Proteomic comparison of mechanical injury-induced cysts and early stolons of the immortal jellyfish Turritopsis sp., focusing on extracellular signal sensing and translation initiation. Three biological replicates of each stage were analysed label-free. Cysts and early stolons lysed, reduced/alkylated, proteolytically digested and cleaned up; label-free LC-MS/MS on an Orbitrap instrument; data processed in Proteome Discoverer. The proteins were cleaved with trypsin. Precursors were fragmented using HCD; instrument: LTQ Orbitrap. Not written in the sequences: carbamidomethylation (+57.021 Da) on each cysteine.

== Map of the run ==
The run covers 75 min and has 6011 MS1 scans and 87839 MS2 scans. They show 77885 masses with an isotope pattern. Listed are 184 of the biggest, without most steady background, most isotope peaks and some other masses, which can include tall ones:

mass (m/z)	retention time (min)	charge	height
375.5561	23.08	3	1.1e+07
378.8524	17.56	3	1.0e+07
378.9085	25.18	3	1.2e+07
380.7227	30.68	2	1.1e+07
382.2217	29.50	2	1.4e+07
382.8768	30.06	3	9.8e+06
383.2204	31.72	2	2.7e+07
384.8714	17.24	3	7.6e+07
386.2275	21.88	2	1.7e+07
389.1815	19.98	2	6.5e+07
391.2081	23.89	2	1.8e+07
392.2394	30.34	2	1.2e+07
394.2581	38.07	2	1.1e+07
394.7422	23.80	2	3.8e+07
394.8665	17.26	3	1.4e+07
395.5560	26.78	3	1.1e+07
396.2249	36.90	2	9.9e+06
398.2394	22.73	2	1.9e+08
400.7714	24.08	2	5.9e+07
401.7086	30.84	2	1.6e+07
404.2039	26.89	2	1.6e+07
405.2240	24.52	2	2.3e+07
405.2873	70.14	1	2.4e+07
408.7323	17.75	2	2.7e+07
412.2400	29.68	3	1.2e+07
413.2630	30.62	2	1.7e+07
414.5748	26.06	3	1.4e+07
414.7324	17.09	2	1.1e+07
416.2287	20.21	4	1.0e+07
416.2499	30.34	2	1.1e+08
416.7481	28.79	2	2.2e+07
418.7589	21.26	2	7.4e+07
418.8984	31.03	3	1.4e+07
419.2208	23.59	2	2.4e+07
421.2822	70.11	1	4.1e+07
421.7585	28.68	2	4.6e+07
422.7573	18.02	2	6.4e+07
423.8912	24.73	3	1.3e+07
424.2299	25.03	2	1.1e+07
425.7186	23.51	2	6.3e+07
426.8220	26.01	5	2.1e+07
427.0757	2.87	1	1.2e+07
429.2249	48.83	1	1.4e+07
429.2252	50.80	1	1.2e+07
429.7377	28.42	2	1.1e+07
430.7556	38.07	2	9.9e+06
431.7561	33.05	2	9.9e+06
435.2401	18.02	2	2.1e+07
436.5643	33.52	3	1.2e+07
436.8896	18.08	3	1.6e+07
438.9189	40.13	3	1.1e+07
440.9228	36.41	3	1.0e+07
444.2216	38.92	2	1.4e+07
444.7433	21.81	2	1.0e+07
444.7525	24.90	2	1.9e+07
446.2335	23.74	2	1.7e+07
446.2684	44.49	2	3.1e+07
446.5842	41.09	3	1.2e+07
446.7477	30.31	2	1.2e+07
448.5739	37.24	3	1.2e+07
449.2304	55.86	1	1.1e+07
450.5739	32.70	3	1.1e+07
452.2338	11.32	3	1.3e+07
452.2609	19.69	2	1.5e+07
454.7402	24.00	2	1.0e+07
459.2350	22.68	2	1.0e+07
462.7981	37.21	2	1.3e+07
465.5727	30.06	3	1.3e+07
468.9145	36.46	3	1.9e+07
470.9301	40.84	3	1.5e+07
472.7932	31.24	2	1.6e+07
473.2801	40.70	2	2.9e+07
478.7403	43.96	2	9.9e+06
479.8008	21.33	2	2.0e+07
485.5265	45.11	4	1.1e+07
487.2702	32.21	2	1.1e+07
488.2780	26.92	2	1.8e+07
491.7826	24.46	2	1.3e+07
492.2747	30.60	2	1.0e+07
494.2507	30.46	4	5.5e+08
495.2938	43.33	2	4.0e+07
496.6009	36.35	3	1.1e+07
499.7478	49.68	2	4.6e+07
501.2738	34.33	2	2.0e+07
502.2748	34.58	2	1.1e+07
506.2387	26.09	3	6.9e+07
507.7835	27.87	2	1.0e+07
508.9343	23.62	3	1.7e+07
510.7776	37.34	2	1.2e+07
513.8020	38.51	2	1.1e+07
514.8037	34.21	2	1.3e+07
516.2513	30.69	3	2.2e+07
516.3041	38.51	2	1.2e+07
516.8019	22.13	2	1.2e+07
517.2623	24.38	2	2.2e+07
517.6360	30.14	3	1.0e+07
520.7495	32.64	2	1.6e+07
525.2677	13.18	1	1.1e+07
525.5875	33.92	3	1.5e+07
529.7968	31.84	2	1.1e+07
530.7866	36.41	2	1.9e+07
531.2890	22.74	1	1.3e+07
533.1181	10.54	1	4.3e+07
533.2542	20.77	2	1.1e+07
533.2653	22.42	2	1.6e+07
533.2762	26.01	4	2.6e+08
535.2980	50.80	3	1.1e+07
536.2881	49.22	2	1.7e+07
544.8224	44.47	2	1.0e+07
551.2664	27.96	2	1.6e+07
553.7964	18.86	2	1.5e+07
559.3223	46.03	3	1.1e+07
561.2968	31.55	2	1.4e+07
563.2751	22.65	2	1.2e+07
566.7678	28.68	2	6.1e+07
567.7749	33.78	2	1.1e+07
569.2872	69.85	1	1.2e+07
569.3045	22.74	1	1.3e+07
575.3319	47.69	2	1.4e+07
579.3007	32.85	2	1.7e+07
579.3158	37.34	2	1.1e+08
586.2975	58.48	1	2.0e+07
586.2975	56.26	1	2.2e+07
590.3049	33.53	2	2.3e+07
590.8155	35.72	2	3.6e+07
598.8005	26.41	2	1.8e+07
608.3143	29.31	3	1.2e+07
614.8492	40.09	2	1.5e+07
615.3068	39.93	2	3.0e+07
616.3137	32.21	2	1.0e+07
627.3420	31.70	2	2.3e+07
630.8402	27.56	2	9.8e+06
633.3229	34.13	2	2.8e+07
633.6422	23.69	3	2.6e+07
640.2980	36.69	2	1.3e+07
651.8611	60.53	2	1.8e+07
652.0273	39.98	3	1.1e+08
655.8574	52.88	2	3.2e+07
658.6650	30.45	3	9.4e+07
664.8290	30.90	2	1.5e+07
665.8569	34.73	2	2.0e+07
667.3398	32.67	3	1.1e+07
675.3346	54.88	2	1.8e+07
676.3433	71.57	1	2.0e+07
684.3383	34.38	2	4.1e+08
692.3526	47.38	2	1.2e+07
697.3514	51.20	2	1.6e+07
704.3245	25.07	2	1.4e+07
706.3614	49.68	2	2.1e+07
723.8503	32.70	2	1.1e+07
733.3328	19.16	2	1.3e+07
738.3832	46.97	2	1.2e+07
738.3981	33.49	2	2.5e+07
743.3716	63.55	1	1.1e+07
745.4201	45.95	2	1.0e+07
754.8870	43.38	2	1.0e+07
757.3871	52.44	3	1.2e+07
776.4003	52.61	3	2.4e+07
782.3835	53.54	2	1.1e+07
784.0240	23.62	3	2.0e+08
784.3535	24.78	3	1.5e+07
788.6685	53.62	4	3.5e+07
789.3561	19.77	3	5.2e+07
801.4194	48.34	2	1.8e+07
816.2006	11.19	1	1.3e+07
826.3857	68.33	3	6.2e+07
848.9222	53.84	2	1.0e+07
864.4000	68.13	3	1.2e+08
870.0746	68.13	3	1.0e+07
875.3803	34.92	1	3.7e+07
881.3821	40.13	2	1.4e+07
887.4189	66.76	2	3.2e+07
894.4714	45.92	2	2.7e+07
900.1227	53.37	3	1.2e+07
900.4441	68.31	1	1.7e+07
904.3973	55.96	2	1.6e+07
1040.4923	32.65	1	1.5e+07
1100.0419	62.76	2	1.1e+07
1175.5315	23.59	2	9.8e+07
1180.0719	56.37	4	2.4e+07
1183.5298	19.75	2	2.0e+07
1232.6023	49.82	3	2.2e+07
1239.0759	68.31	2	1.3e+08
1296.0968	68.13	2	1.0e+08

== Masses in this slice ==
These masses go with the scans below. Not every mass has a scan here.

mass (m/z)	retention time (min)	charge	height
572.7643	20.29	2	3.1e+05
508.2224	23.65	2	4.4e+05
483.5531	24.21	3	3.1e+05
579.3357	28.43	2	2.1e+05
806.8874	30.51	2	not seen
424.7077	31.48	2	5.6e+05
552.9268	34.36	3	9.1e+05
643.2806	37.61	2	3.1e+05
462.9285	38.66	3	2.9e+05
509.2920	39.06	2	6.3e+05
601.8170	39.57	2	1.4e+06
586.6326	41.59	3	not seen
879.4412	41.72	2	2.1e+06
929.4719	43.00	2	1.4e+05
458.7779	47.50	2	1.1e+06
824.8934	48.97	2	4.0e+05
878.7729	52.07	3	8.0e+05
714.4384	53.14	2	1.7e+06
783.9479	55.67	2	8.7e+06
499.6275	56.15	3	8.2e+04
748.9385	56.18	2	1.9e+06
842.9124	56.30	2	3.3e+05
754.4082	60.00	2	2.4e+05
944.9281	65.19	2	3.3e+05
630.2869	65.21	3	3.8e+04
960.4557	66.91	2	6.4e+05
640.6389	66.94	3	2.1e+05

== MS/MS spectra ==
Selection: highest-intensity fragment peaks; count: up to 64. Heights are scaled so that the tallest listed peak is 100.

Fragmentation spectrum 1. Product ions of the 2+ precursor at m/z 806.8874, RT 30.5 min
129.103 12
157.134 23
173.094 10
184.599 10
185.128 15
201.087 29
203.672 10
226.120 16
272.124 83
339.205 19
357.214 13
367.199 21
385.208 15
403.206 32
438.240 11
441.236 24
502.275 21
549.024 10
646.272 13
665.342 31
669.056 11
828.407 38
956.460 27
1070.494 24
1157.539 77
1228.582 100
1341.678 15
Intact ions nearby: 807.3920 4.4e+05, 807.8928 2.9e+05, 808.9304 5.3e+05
Best match: EAALASNQYYVNNR
Certainty: 50%
Also possible: EAAIASNQYYVNNR (50%)
What each peak is for the first candidate: internal AL-CO = 157.134; a2 = 173.094; internal AL = 185.128; b2 = 201.087; b3 = 272.124; a4 = 357.214; b4-H2O = 367.199; b4 = 385.208; y3 = 403.206; b5-H2O = 438.240; y4 = 502.275; y5 = 665.342; y6 = 828.407; y7 = 956.460; y8 = 1070.494; y9 = 1157.539; y10 = 1228.582; y11 = 1341.678

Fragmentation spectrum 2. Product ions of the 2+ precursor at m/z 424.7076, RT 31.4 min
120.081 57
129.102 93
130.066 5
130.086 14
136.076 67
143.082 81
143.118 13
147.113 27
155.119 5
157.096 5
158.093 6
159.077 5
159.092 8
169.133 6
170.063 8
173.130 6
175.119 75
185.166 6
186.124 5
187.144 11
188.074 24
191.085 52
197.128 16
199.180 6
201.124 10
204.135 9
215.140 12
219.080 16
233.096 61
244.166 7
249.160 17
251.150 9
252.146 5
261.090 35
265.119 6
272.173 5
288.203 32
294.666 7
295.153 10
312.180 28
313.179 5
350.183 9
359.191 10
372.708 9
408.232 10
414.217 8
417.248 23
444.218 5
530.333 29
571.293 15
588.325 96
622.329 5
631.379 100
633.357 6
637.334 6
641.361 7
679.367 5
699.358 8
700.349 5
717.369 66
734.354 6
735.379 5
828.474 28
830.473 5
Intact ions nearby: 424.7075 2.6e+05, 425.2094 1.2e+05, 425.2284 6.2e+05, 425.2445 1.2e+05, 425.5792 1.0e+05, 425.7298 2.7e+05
Best match: unidentified

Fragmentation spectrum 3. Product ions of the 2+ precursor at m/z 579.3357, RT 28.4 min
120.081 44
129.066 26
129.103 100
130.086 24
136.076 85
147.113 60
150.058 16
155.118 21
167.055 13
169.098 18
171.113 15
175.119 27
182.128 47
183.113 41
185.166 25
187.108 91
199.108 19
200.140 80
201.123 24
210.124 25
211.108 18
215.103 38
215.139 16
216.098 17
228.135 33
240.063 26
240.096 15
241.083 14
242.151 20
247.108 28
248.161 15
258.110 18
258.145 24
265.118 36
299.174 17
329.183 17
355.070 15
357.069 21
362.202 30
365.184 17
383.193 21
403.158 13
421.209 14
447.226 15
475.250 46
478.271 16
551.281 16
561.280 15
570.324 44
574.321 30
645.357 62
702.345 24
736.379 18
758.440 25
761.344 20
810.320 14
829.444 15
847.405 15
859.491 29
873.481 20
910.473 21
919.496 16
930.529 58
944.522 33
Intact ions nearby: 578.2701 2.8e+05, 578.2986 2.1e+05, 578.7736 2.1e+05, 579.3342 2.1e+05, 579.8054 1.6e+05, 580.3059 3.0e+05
Best match: QVATLAVAGAEK
Certainty: 99%
What each peak is: y1-H2O = 129.103; y1-NH3 = 130.086; y1 = 147.113; a2 = 200.140; b2-H2O = 210.124; b2-NH3 = 211.108; b2 = 228.135; internal AVA = 242.151; internal GAE = 258.110; y2-H2O = 258.145; b3 = 299.174; y3-H2O = 329.183; b4-NH3 = 383.193; y5 = 475.250; precursor-H2O++ = 570.324; y6 = 574.321; y7 = 645.357; y8 = 758.440; y9 = 859.491; y10 = 930.529

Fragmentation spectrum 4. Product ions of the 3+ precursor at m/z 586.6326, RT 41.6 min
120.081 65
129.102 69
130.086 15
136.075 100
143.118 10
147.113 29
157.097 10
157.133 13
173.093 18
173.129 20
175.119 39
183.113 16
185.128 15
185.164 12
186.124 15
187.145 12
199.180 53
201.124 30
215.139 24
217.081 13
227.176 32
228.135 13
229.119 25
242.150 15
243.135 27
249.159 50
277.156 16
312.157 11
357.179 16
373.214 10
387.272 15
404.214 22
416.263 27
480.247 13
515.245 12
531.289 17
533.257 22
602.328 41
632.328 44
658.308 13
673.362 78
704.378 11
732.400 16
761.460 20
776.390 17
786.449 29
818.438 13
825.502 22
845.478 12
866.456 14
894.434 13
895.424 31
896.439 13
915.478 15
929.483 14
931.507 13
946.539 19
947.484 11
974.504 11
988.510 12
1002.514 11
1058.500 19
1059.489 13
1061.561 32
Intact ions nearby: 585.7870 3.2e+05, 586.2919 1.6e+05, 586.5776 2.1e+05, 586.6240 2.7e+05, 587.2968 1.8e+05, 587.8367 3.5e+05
Best match: TALENENAEIAADLQR
Certainty: 99%
What each peak is: b2 = 173.093; y1 = 175.119; y3 = 416.263; y4 = 531.289; y5 = 602.328; b6 = 658.308; y6 = 673.362; y7 = 786.449

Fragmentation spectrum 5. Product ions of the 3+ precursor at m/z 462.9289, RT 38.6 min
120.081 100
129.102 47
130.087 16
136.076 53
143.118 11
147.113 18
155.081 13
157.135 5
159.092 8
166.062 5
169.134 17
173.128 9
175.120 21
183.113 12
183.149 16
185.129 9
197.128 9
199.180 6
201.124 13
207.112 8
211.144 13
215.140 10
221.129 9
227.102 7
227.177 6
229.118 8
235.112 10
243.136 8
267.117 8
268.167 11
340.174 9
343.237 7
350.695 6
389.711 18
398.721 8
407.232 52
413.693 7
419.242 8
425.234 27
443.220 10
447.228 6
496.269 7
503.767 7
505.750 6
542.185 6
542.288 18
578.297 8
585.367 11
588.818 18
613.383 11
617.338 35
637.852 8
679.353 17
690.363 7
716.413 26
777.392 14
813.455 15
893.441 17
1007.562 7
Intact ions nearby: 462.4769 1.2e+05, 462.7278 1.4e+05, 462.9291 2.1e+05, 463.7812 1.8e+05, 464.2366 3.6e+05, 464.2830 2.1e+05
Best match: LPGLIDVHVHMR
Certainty: 99%
What each peak is: y1 = 175.120; a2 = 183.149; b2 = 211.144; b3 = 268.167; y5++ = 340.174; y6++ = 389.711; y11+++ = 425.234; y3 = 443.220; y7++ = 447.228; y8++ = 503.767; y4 = 542.288; y10++ = 588.818; y5 = 679.353; y7 = 893.441

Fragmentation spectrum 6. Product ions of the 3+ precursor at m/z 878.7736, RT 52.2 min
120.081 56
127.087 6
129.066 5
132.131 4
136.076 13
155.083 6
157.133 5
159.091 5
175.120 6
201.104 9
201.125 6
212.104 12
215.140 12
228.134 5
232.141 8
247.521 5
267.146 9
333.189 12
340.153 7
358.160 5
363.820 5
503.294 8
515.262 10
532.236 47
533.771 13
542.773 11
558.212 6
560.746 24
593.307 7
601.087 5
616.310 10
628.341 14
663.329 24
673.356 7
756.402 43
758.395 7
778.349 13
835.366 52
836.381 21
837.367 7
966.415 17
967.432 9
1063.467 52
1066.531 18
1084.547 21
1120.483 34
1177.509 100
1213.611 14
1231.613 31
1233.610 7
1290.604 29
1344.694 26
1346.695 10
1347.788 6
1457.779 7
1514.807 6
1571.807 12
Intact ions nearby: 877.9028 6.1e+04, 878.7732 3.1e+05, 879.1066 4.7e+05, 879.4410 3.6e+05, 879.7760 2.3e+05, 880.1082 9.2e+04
Best match: unknown

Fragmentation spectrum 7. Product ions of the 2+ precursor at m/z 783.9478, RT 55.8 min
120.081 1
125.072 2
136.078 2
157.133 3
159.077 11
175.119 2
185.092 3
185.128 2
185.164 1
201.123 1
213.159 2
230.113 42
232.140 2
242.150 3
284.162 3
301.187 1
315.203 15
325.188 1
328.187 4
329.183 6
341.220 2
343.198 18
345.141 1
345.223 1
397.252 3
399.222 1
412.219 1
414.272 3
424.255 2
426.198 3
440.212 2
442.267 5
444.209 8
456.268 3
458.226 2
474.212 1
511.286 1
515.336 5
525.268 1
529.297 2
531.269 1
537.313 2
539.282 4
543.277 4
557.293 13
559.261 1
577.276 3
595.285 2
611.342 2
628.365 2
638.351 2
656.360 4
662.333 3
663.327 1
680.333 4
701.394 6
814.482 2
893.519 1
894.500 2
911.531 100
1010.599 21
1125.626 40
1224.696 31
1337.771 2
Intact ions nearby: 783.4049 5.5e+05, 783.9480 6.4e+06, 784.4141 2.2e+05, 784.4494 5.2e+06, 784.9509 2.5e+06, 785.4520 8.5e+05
Best match: TGAIVDVPVGE[Methyl]GLLGR
Certainty: 30%
Also possible: none of these (70%)
What each peak is: internal AI-CO = 157.133; b2 = 159.077; y1 = 175.119; internal AI = 185.128; internal IV-CO = 185.164; internal IV = 213.159; b3 = 230.113; y2 = 232.140; internal GAI = 242.150; a4 = 315.203; b4-H2O = 325.188; internal IVD = 328.187; internal GAIV = 341.220; b4 = 343.198; y3 = 345.223; internal AIVD = 399.222; a5 = 414.272; b5-H2O = 424.255; b5 = 442.267; y9++ = 456.268; a6 = 529.297; b6-H2O = 539.282; b6 = 557.293; a7 = 628.365; b7-H2O = 638.351; b7 = 656.360; y8 = 814.482; y9-H2O = 893.519; y9-NH3 = 894.500; y9 = 911.531; y10 = 1010.599; y11 = 1125.626; y12 = 1224.696; y13 = 1337.771

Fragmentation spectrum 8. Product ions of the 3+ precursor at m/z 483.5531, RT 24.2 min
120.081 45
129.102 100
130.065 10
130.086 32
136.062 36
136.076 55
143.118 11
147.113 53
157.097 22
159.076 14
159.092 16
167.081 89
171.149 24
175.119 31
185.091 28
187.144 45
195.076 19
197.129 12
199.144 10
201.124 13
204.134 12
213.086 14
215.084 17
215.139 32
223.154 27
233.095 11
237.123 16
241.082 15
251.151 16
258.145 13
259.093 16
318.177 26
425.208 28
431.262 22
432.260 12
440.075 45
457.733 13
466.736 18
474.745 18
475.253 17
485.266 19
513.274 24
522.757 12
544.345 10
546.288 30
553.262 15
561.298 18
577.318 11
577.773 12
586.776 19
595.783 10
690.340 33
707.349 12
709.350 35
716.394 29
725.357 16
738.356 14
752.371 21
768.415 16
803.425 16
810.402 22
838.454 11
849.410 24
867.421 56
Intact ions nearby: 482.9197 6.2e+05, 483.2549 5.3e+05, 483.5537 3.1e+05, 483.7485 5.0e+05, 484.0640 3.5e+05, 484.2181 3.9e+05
Best match: EEEEELEEEKR
Certainty: 90%
What each peak is: y1 = 175.119; b2-H2O = 241.082; b2 = 259.093; y3 = 432.260; y7-H2O++ = 457.733; y7++ = 466.736; y4 = 561.298; y9-H2O++ = 586.776; y9++ = 595.783; y5 = 690.340; y6 = 803.425

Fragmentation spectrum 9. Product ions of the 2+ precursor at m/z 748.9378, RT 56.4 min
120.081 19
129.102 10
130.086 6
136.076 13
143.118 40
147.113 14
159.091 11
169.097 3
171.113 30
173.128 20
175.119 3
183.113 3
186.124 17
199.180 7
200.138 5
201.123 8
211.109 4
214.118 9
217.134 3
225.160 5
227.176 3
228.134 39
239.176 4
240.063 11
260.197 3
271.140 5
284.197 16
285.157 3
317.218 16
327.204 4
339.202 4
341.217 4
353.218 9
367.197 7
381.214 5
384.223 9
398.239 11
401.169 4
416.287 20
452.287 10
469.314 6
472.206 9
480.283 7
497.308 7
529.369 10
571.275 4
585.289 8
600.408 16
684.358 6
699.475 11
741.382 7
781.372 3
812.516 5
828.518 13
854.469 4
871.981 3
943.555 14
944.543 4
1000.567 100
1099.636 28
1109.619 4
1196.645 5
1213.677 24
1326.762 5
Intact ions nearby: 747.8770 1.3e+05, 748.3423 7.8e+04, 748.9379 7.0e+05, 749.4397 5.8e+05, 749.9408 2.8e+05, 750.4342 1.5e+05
Best match: GILNVGDEVAIVGIK
Certainty: 99%
What each peak is: y1-H2O = 129.102; y1-NH3 = 130.086; a2 = 143.118; y1 = 147.113; b2 = 171.113; internal NV-CO = 186.124; internal IL-CO = 199.180; internal LN-CO = 200.138; internal NV = 214.118; internal IL = 227.176; internal LN = 228.134; y2 = 260.197; internal NVG = 271.140; b3 = 284.197; y3 = 317.218; internal LNV = 327.204; internal ILN = 341.217; b4-NH3 = 381.214; internal LNVG = 384.223; b4 = 398.239; internal VGDE = 401.169; y4 = 416.287; a5 = 469.314; b5-NH3 = 480.283; b5 = 497.308; y5 = 529.369; y6 = 600.408; y7 = 699.475; b8-NH3 = 781.372; y8 = 828.518; y10 = 1000.567; y11 = 1099.636; y12-NH3 = 1196.645; y12 = 1213.677; y13 = 1326.762

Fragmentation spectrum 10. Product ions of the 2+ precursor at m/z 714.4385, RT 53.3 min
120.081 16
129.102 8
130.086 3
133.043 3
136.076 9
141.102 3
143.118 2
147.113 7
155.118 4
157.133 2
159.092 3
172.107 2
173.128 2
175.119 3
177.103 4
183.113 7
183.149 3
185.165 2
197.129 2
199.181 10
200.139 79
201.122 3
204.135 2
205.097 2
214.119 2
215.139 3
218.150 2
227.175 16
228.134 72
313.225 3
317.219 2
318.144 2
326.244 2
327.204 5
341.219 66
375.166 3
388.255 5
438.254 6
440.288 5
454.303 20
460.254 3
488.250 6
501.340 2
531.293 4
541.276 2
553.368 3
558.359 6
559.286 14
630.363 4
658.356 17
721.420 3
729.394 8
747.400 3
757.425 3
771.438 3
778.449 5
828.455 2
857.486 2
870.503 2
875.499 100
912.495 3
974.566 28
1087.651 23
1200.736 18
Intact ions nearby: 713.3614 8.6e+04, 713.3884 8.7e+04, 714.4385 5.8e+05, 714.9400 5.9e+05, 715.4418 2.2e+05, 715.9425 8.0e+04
Best match: NIIIVPGYGLAVAK
Certainty: 99%
What each peak is: y1-H2O = 129.102; y1-NH3 = 130.086; immonium Y = 136.076; y1 = 147.113; internal VP = 197.129; internal II-CO = 199.181; a2 = 200.139; y2-NH3 = 201.122; y2 = 218.150; internal II = 227.175; b2 = 228.134; a3 = 313.225; y3 = 317.219; internal PGY = 318.144; internal IIV = 326.244; b3 = 341.219; internal PGYG = 375.166; y4 = 388.255; y9++ = 438.254; b4 = 454.303; internal PGYGL = 488.250; y5 = 501.340; b5 = 553.368; y6 = 558.359; internal PGYGLA = 559.286; y7 = 721.420; y8 = 778.449; b8 = 870.503; y9 = 875.499; y10 = 974.566; y11 = 1087.651; y12 = 1200.736

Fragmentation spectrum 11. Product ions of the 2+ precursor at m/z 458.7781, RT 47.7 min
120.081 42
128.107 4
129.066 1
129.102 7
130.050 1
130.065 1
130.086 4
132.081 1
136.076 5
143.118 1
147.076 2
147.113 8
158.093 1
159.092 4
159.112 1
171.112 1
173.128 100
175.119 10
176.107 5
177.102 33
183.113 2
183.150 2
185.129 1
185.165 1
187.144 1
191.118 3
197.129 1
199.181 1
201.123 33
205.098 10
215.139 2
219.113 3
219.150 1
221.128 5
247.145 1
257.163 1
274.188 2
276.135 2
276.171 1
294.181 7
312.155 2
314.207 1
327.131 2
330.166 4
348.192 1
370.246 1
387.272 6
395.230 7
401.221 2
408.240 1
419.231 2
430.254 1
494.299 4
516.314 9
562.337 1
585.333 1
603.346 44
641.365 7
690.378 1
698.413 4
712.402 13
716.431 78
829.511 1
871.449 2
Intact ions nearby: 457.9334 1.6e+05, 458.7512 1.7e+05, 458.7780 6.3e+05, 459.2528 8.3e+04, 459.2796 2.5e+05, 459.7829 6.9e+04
Best match: SILSELVR
Certainty: 90%
What each peak is: y1-NH3 = 158.093; a2 = 173.128; y1 = 175.119; b2-H2O = 183.113; b2 = 201.123; y2-NH3 = 257.163; y2 = 274.188; internal LSE-H2O = 312.155; b3 = 314.207; internal LSE = 330.166; y3-NH3 = 370.246; y3 = 387.272; y4 = 516.314; y5-H2O = 585.333; y5 = 603.346; y6-H2O = 698.413; y6 = 716.431; y7 = 829.511

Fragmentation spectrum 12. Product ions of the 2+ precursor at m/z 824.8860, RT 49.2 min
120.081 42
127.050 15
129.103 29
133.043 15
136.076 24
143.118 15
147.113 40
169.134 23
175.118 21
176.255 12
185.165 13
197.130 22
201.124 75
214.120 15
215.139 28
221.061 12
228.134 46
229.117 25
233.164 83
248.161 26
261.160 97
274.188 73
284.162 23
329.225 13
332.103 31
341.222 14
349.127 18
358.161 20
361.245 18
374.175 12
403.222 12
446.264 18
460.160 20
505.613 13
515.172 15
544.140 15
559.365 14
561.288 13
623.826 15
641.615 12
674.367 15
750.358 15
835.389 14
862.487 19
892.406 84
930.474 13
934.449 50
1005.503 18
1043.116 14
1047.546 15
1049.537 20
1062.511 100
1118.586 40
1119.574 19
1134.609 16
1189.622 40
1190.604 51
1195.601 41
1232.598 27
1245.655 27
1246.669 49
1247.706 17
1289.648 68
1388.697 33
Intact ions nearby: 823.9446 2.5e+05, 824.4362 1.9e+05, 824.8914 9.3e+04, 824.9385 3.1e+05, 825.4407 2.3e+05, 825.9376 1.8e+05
Best match: CGNQAALMELDDALK
Certainty: 50%
Also possible: CGNQAAIMELDDALK (50%)
What each peak is for the first candidate: y1-H2O = 129.103; a1 = 133.043; y1 = 147.113; b3 = 332.103; y4 = 446.264; b4 = 460.160; y5 = 561.288; y6 = 674.367; y8 = 934.449; y9 = 1047.546; y10 = 1118.586; y11 = 1189.622

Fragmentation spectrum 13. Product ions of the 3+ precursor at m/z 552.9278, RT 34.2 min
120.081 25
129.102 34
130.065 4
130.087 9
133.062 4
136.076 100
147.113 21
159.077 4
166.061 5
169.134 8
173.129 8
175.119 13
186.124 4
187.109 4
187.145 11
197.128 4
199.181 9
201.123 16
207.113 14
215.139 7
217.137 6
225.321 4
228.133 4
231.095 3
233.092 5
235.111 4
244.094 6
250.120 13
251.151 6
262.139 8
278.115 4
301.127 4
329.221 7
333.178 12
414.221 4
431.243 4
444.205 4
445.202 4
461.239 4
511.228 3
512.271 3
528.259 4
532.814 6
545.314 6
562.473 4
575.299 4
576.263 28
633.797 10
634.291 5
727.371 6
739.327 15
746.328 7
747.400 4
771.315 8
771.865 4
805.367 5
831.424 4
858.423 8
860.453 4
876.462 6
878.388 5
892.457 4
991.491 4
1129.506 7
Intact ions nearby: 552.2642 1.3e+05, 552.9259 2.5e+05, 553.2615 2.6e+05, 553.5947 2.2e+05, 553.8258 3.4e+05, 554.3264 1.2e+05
Best match: NYIHYNLYDQADK
Certainty: 99%
What each peak is: y1-H2O = 129.102; y1-NH3 = 130.087; immonium Y = 136.076; y1 = 147.113; internal NL = 228.133; internal DQ = 244.094; a2 = 250.120; internal IH = 251.151; y2 = 262.139; b2 = 278.115; y3 = 333.178; y4-NH3 = 444.205; y4 = 461.239; b4-NH3 = 511.228; b4 = 528.259; y5 = 576.263; y10++ = 633.797; y6 = 739.327; y12++ = 771.865; b6 = 805.367; y9 = 1129.506

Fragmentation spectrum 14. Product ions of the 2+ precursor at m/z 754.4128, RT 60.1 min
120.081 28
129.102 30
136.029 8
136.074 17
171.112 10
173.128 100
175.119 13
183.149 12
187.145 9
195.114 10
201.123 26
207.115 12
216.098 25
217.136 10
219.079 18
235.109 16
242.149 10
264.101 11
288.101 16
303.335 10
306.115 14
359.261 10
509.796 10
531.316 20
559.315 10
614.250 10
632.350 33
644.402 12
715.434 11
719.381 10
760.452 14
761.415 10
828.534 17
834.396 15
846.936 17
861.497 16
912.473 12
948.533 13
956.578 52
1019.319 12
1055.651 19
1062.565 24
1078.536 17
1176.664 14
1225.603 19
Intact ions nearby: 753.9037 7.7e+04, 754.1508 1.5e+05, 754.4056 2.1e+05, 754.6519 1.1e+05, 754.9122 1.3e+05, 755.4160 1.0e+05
Best match: MSSFVGAIAIGDLVK
Certainty: 99%
What each peak is: immonium F = 120.081; y1-H2O = 129.102; b2 = 219.079; internal GAI = 242.149; b3-H2O = 288.101; b3 = 306.115; y3 = 359.261; y5 = 531.316; y6 = 644.402; y7 = 715.434; y8 = 828.534; y10 = 956.578; y11 = 1055.651

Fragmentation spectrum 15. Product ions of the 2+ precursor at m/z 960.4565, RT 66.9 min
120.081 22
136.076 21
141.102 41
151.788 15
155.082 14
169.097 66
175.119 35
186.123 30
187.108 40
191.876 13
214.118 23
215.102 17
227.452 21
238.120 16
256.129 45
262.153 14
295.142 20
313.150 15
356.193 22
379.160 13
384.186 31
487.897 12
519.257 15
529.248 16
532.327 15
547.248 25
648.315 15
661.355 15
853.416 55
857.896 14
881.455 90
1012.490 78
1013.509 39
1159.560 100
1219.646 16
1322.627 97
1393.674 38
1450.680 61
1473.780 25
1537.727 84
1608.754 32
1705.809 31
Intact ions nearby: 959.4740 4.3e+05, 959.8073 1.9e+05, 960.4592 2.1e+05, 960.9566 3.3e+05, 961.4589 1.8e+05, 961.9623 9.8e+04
Best match: DVPASGAYFMGYEMLLR
Certainty: 99%
What each peak is: immonium F = 120.081; immonium Y = 136.076; internal PA-CO = 141.102; internal PA = 169.097; y1 = 175.119; a2 = 187.108; b2 = 215.102; internal PAS-H2O = 238.120; internal PAS = 256.129; internal PASG = 313.150; internal SGAY = 379.160; internal PASGA = 384.186; y4 = 532.327; internal PASGAY = 547.248; y15++ = 853.416; y7 = 881.455; y8 = 1012.490; y9 = 1159.560; y10 = 1322.627; y11 = 1393.674; y12 = 1450.680; y13 = 1537.727; y14 = 1608.754; y15 = 1705.809

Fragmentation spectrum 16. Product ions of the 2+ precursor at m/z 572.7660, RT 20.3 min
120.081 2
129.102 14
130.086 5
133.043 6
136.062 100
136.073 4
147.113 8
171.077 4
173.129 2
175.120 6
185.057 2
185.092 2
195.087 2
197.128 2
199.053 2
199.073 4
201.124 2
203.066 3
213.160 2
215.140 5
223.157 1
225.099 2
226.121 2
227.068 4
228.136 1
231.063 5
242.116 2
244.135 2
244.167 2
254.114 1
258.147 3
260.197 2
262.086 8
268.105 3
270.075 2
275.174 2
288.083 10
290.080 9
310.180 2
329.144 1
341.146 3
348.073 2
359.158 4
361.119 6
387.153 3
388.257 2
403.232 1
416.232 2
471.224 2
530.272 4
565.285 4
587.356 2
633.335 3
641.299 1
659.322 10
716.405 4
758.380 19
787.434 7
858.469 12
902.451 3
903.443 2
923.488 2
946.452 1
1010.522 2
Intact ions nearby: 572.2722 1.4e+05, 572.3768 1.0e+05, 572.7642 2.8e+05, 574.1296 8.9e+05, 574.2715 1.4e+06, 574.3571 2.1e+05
Best match: DDGVVENGPSR
Certainty: 99%
What each peak is: y1 = 175.120; a2 = 203.066; b2 = 231.063; b3-H2O = 270.075; b3 = 288.083; a4 = 359.158; b4 = 387.153; y4 = 416.232; y5 = 530.272; y6-H2O = 641.299; y6 = 659.322; y7 = 758.380

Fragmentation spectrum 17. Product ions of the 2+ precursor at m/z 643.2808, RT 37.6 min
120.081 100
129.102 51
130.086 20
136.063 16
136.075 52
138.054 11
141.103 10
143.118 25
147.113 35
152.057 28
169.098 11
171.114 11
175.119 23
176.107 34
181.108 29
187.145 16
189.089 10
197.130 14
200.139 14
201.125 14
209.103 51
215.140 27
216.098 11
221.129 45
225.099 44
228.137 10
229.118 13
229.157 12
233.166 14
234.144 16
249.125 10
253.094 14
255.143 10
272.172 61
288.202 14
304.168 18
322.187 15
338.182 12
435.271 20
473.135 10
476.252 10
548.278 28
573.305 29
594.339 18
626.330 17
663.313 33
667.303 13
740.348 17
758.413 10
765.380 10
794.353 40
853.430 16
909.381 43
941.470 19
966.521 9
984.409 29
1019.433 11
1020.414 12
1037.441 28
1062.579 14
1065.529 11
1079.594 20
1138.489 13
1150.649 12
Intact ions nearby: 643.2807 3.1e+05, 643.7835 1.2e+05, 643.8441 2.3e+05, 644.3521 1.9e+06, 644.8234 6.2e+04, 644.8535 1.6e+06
Best match: FTQDMDFEPR
Certainty: 99%
What each peak is: immonium F = 120.081; y1 = 175.119; a2 = 221.129; b2 = 249.125; y2-NH3 = 255.143; y2 = 272.172; y5 = 663.313; y6 = 794.353; y7 = 909.381; y8-H2O = 1019.433; y8-NH3 = 1020.414; y8 = 1037.441; y9 = 1138.489

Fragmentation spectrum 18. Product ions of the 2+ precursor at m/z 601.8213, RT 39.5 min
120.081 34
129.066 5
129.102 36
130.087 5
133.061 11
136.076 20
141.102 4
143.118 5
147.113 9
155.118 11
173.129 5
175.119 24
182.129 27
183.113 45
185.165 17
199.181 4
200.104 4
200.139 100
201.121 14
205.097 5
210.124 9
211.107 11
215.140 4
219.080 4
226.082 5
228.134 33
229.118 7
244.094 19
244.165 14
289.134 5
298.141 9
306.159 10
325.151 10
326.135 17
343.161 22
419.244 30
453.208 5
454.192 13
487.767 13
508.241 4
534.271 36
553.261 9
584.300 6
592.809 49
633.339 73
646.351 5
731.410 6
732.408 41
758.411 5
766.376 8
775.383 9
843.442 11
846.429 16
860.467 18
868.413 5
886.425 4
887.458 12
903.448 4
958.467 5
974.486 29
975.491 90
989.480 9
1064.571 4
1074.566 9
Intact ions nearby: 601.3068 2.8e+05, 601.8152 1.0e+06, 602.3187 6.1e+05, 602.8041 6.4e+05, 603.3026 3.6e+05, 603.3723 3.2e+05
Best match: QVDQVVDIMR
Certainty: 90%
What each peak is: y1 = 175.119; a2 = 200.139; b2-H2O = 210.124; b2-NH3 = 211.107; b2 = 228.134; internal DI = 229.118; internal DQ = 244.094; y2-NH3 = 289.134; y2 = 306.159; b3-H2O = 325.151; b3-NH3 = 326.135; b3 = 343.161; y3 = 419.244; b4-H2O = 453.208; b4-NH3 = 454.192; y4 = 534.271; b5-NH3 = 553.261; precursor-H2O++ = 592.809; y5 = 633.339; y6 = 732.408; b7-H2O = 766.376; y7-NH3 = 843.442; y7 = 860.467; y8-NH3 = 958.467; y8 = 975.491; y9 = 1074.566

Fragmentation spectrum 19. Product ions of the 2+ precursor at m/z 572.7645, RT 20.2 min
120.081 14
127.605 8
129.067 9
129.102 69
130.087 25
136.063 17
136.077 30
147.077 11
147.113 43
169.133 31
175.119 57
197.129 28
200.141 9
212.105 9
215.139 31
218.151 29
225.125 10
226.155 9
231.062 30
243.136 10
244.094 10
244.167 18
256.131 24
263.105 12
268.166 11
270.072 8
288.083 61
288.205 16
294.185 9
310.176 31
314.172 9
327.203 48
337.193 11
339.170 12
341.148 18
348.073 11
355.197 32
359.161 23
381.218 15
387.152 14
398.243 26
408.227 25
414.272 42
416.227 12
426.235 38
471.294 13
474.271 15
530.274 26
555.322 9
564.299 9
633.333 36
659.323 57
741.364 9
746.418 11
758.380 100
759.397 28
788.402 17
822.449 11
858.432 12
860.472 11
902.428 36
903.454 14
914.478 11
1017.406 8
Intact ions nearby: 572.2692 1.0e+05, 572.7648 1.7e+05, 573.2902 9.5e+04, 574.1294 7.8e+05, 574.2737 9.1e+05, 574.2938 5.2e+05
Same precursor as scan 16 and at about the same time. Recurring here: that scan's b2, b3, b4, y1, y4, y5, y6 and y7.
Best match: DDGVVENGPSR
Certainty: 99%
What each peak is: y1 = 175.119; b2 = 231.062; b3-H2O = 270.072; b3 = 288.083; b4 = 387.152; y4 = 416.227; y5 = 530.274; y6 = 659.323; y7-NH3 = 741.364; y7 = 758.380; y9 = 914.478

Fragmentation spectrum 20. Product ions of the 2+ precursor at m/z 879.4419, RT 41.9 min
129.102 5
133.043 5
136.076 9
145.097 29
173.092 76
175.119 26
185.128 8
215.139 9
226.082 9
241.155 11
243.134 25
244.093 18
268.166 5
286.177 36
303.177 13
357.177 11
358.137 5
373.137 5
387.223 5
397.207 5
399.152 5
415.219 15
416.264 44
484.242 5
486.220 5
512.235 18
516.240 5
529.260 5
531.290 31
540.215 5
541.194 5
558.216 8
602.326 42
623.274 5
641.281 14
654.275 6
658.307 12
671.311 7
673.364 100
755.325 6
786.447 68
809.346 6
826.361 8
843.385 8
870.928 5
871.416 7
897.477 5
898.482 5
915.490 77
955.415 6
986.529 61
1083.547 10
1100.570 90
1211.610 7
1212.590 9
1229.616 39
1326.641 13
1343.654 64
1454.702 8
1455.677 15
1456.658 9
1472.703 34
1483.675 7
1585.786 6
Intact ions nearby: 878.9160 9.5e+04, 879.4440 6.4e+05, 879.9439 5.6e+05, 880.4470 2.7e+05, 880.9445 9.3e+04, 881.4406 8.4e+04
The same neutral mass as scan 4, in a different charge state and at about the same time. The peaks in common include that scan's b2, b6, y1, y3, y4, y5, y6 and y7.
Best match: TALENENAEIAADLQR
Certainty: 99%
What each peak is: a2 = 145.097; b2 = 173.092; y1 = 175.119; internal AL = 185.128; internal LE-CO = 215.139; internal EN-H2O = 226.082; internal LE = 243.134; internal EN = 244.093; b3-H2O = 268.166; b3 = 286.177; y2 = 303.177; internal LEN = 357.177; internal NEN = 358.137; internal ENE = 373.137; a4 = 387.223; b4-H2O = 397.207; b4 = 415.219; y3 = 416.264; internal LENE = 486.220; b5-NH3 = 512.235; b5 = 529.260; y4 = 531.290; y5 = 602.326; b6-NH3 = 641.281; b6 = 658.307; y6 = 673.364; b7-NH3 = 755.325; y7 = 786.447; b8-NH3 = 826.361; b8 = 843.385; precursor-NH3++ = 870.928; y8-H2O = 897.477; y8-H2O 13C = 898.482; y8 = 915.490; y9 = 986.529; y10-NH3 = 1083.547; y10 = 1100.570; y11-H2O = 1211.610; y11-NH3 = 1212.590; y11 = 1229.616; y12-NH3 = 1326.641; y12 = 1343.654; y13-H2O = 1454.702; y13 = 1472.703; y14 = 1585.786

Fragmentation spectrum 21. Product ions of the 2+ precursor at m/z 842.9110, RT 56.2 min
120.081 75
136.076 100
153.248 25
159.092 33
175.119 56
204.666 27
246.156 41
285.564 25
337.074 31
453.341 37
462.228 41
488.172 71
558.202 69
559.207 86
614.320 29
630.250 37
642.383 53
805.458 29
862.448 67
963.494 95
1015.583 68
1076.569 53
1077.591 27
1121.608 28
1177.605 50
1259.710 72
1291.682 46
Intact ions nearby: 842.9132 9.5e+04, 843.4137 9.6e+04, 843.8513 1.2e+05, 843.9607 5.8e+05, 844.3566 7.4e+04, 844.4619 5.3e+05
Best match: ETYNTLTTWLTDAR
Certainty: 99%
What each peak is: immonium Y = 136.076; immonium W = 159.092; y1 = 175.119; y2 = 246.156; y4 = 462.228; y7 = 862.448; y8 = 963.494; y9 = 1076.569; y10 = 1177.605; y11 = 1291.682

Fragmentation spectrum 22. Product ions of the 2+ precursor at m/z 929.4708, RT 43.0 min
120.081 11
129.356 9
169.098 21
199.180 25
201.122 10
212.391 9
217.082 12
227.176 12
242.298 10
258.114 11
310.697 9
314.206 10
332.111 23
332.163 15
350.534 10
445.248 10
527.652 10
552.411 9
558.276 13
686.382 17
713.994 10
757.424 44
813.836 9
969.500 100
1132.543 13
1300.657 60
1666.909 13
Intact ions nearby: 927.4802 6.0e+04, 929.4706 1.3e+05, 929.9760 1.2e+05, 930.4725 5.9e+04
Best match: LLSEDPAYPDAPTEAIR
Certainty: 90%
What each peak is: internal PA = 169.098; a2 = 199.180; internal LS = 201.122; internal SE = 217.082; b2 = 227.176; b3 = 314.206; internal SED = 332.111; internal PAY = 332.163; b5 = 558.276; y6 = 686.382; y7 = 757.424; y9 = 969.500; y10 = 1132.543; y12 = 1300.657

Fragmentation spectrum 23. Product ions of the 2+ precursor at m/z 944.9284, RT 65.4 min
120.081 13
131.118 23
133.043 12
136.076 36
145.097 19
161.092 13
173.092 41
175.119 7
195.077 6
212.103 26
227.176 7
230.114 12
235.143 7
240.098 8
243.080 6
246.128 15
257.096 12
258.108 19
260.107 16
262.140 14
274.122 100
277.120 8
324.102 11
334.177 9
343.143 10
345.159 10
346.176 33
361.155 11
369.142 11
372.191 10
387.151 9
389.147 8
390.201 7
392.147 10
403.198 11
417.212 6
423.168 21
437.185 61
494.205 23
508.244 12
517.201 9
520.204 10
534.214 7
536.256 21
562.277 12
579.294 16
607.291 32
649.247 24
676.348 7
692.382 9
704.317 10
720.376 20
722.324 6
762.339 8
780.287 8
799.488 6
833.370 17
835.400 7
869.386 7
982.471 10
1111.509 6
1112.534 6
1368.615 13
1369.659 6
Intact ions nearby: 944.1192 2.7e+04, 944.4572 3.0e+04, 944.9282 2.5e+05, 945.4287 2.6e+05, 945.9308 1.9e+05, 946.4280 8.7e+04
Best match: LCYVALDFEQEMQTAA
Certainty: 99%
What each peak is: immonium F = 120.081; immonium C(cam) = 133.043; immonium Y = 136.076; y2 = 161.092; a2 = 246.128; y3 = 262.140; b2 = 274.122; internal YVA = 334.177; internal MQT-H2O = 343.143; internal MQT = 361.155; internal EQE-H2O = 369.142; y4-H2O = 372.191; internal EQE = 387.151; internal QEM = 389.147; y4 = 390.201; internal DFE = 392.147; internal CYV = 423.168; b3 = 437.185; internal CYVA = 494.205; internal DFEQ = 520.204; b4 = 536.256; a5 = 579.294; b5 = 607.291; a6 = 692.382; b6 = 720.376; b7 = 835.400; b8 = 982.471; b9 = 1111.509; b11 = 1368.615

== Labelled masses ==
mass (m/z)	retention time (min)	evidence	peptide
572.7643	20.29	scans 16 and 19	DDGVVENGPSR
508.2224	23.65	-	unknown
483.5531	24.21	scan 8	EEEEELEEEKR
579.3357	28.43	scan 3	QVATLAVAGAEK
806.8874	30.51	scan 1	EAALASNQYYVNNR (I or L uncertain)
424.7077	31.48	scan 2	unknown
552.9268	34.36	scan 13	NYIHYNLYDQADK
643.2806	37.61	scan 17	FTQDMDFEPR
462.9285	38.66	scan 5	LPGLIDVHVHMR
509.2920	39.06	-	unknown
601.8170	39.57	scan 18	QVDQVVDIMR
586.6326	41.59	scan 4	TALENENAEIAADLQR
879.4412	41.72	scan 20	TALENENAEIAADLQR
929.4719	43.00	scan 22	LLSEDPAYPDAPTEAIR
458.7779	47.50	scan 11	SILSELVR
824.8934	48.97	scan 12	CGNQAALMELDDALK (I or L uncertain)
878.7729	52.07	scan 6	unknown
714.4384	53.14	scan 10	NIIIVPGYGLAVAK
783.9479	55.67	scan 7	TGAIVDVPVGE[Methyl]GLLGR (only a guess)
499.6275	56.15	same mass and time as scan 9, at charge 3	GILNVGDEVAIVGIK
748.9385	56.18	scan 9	GILNVGDEVAIVGIK
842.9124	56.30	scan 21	ETYNTLTTWLTDAR
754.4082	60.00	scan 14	MSSFVGAIAIGDLVK
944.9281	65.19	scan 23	LCYVALDFEQEMQTAA
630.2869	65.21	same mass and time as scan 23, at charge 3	LCYVALDFEQEMQTAA
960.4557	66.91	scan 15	DVPASGAYFMGYEMLLR
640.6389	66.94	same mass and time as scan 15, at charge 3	DVPASGAYFMGYEMLLR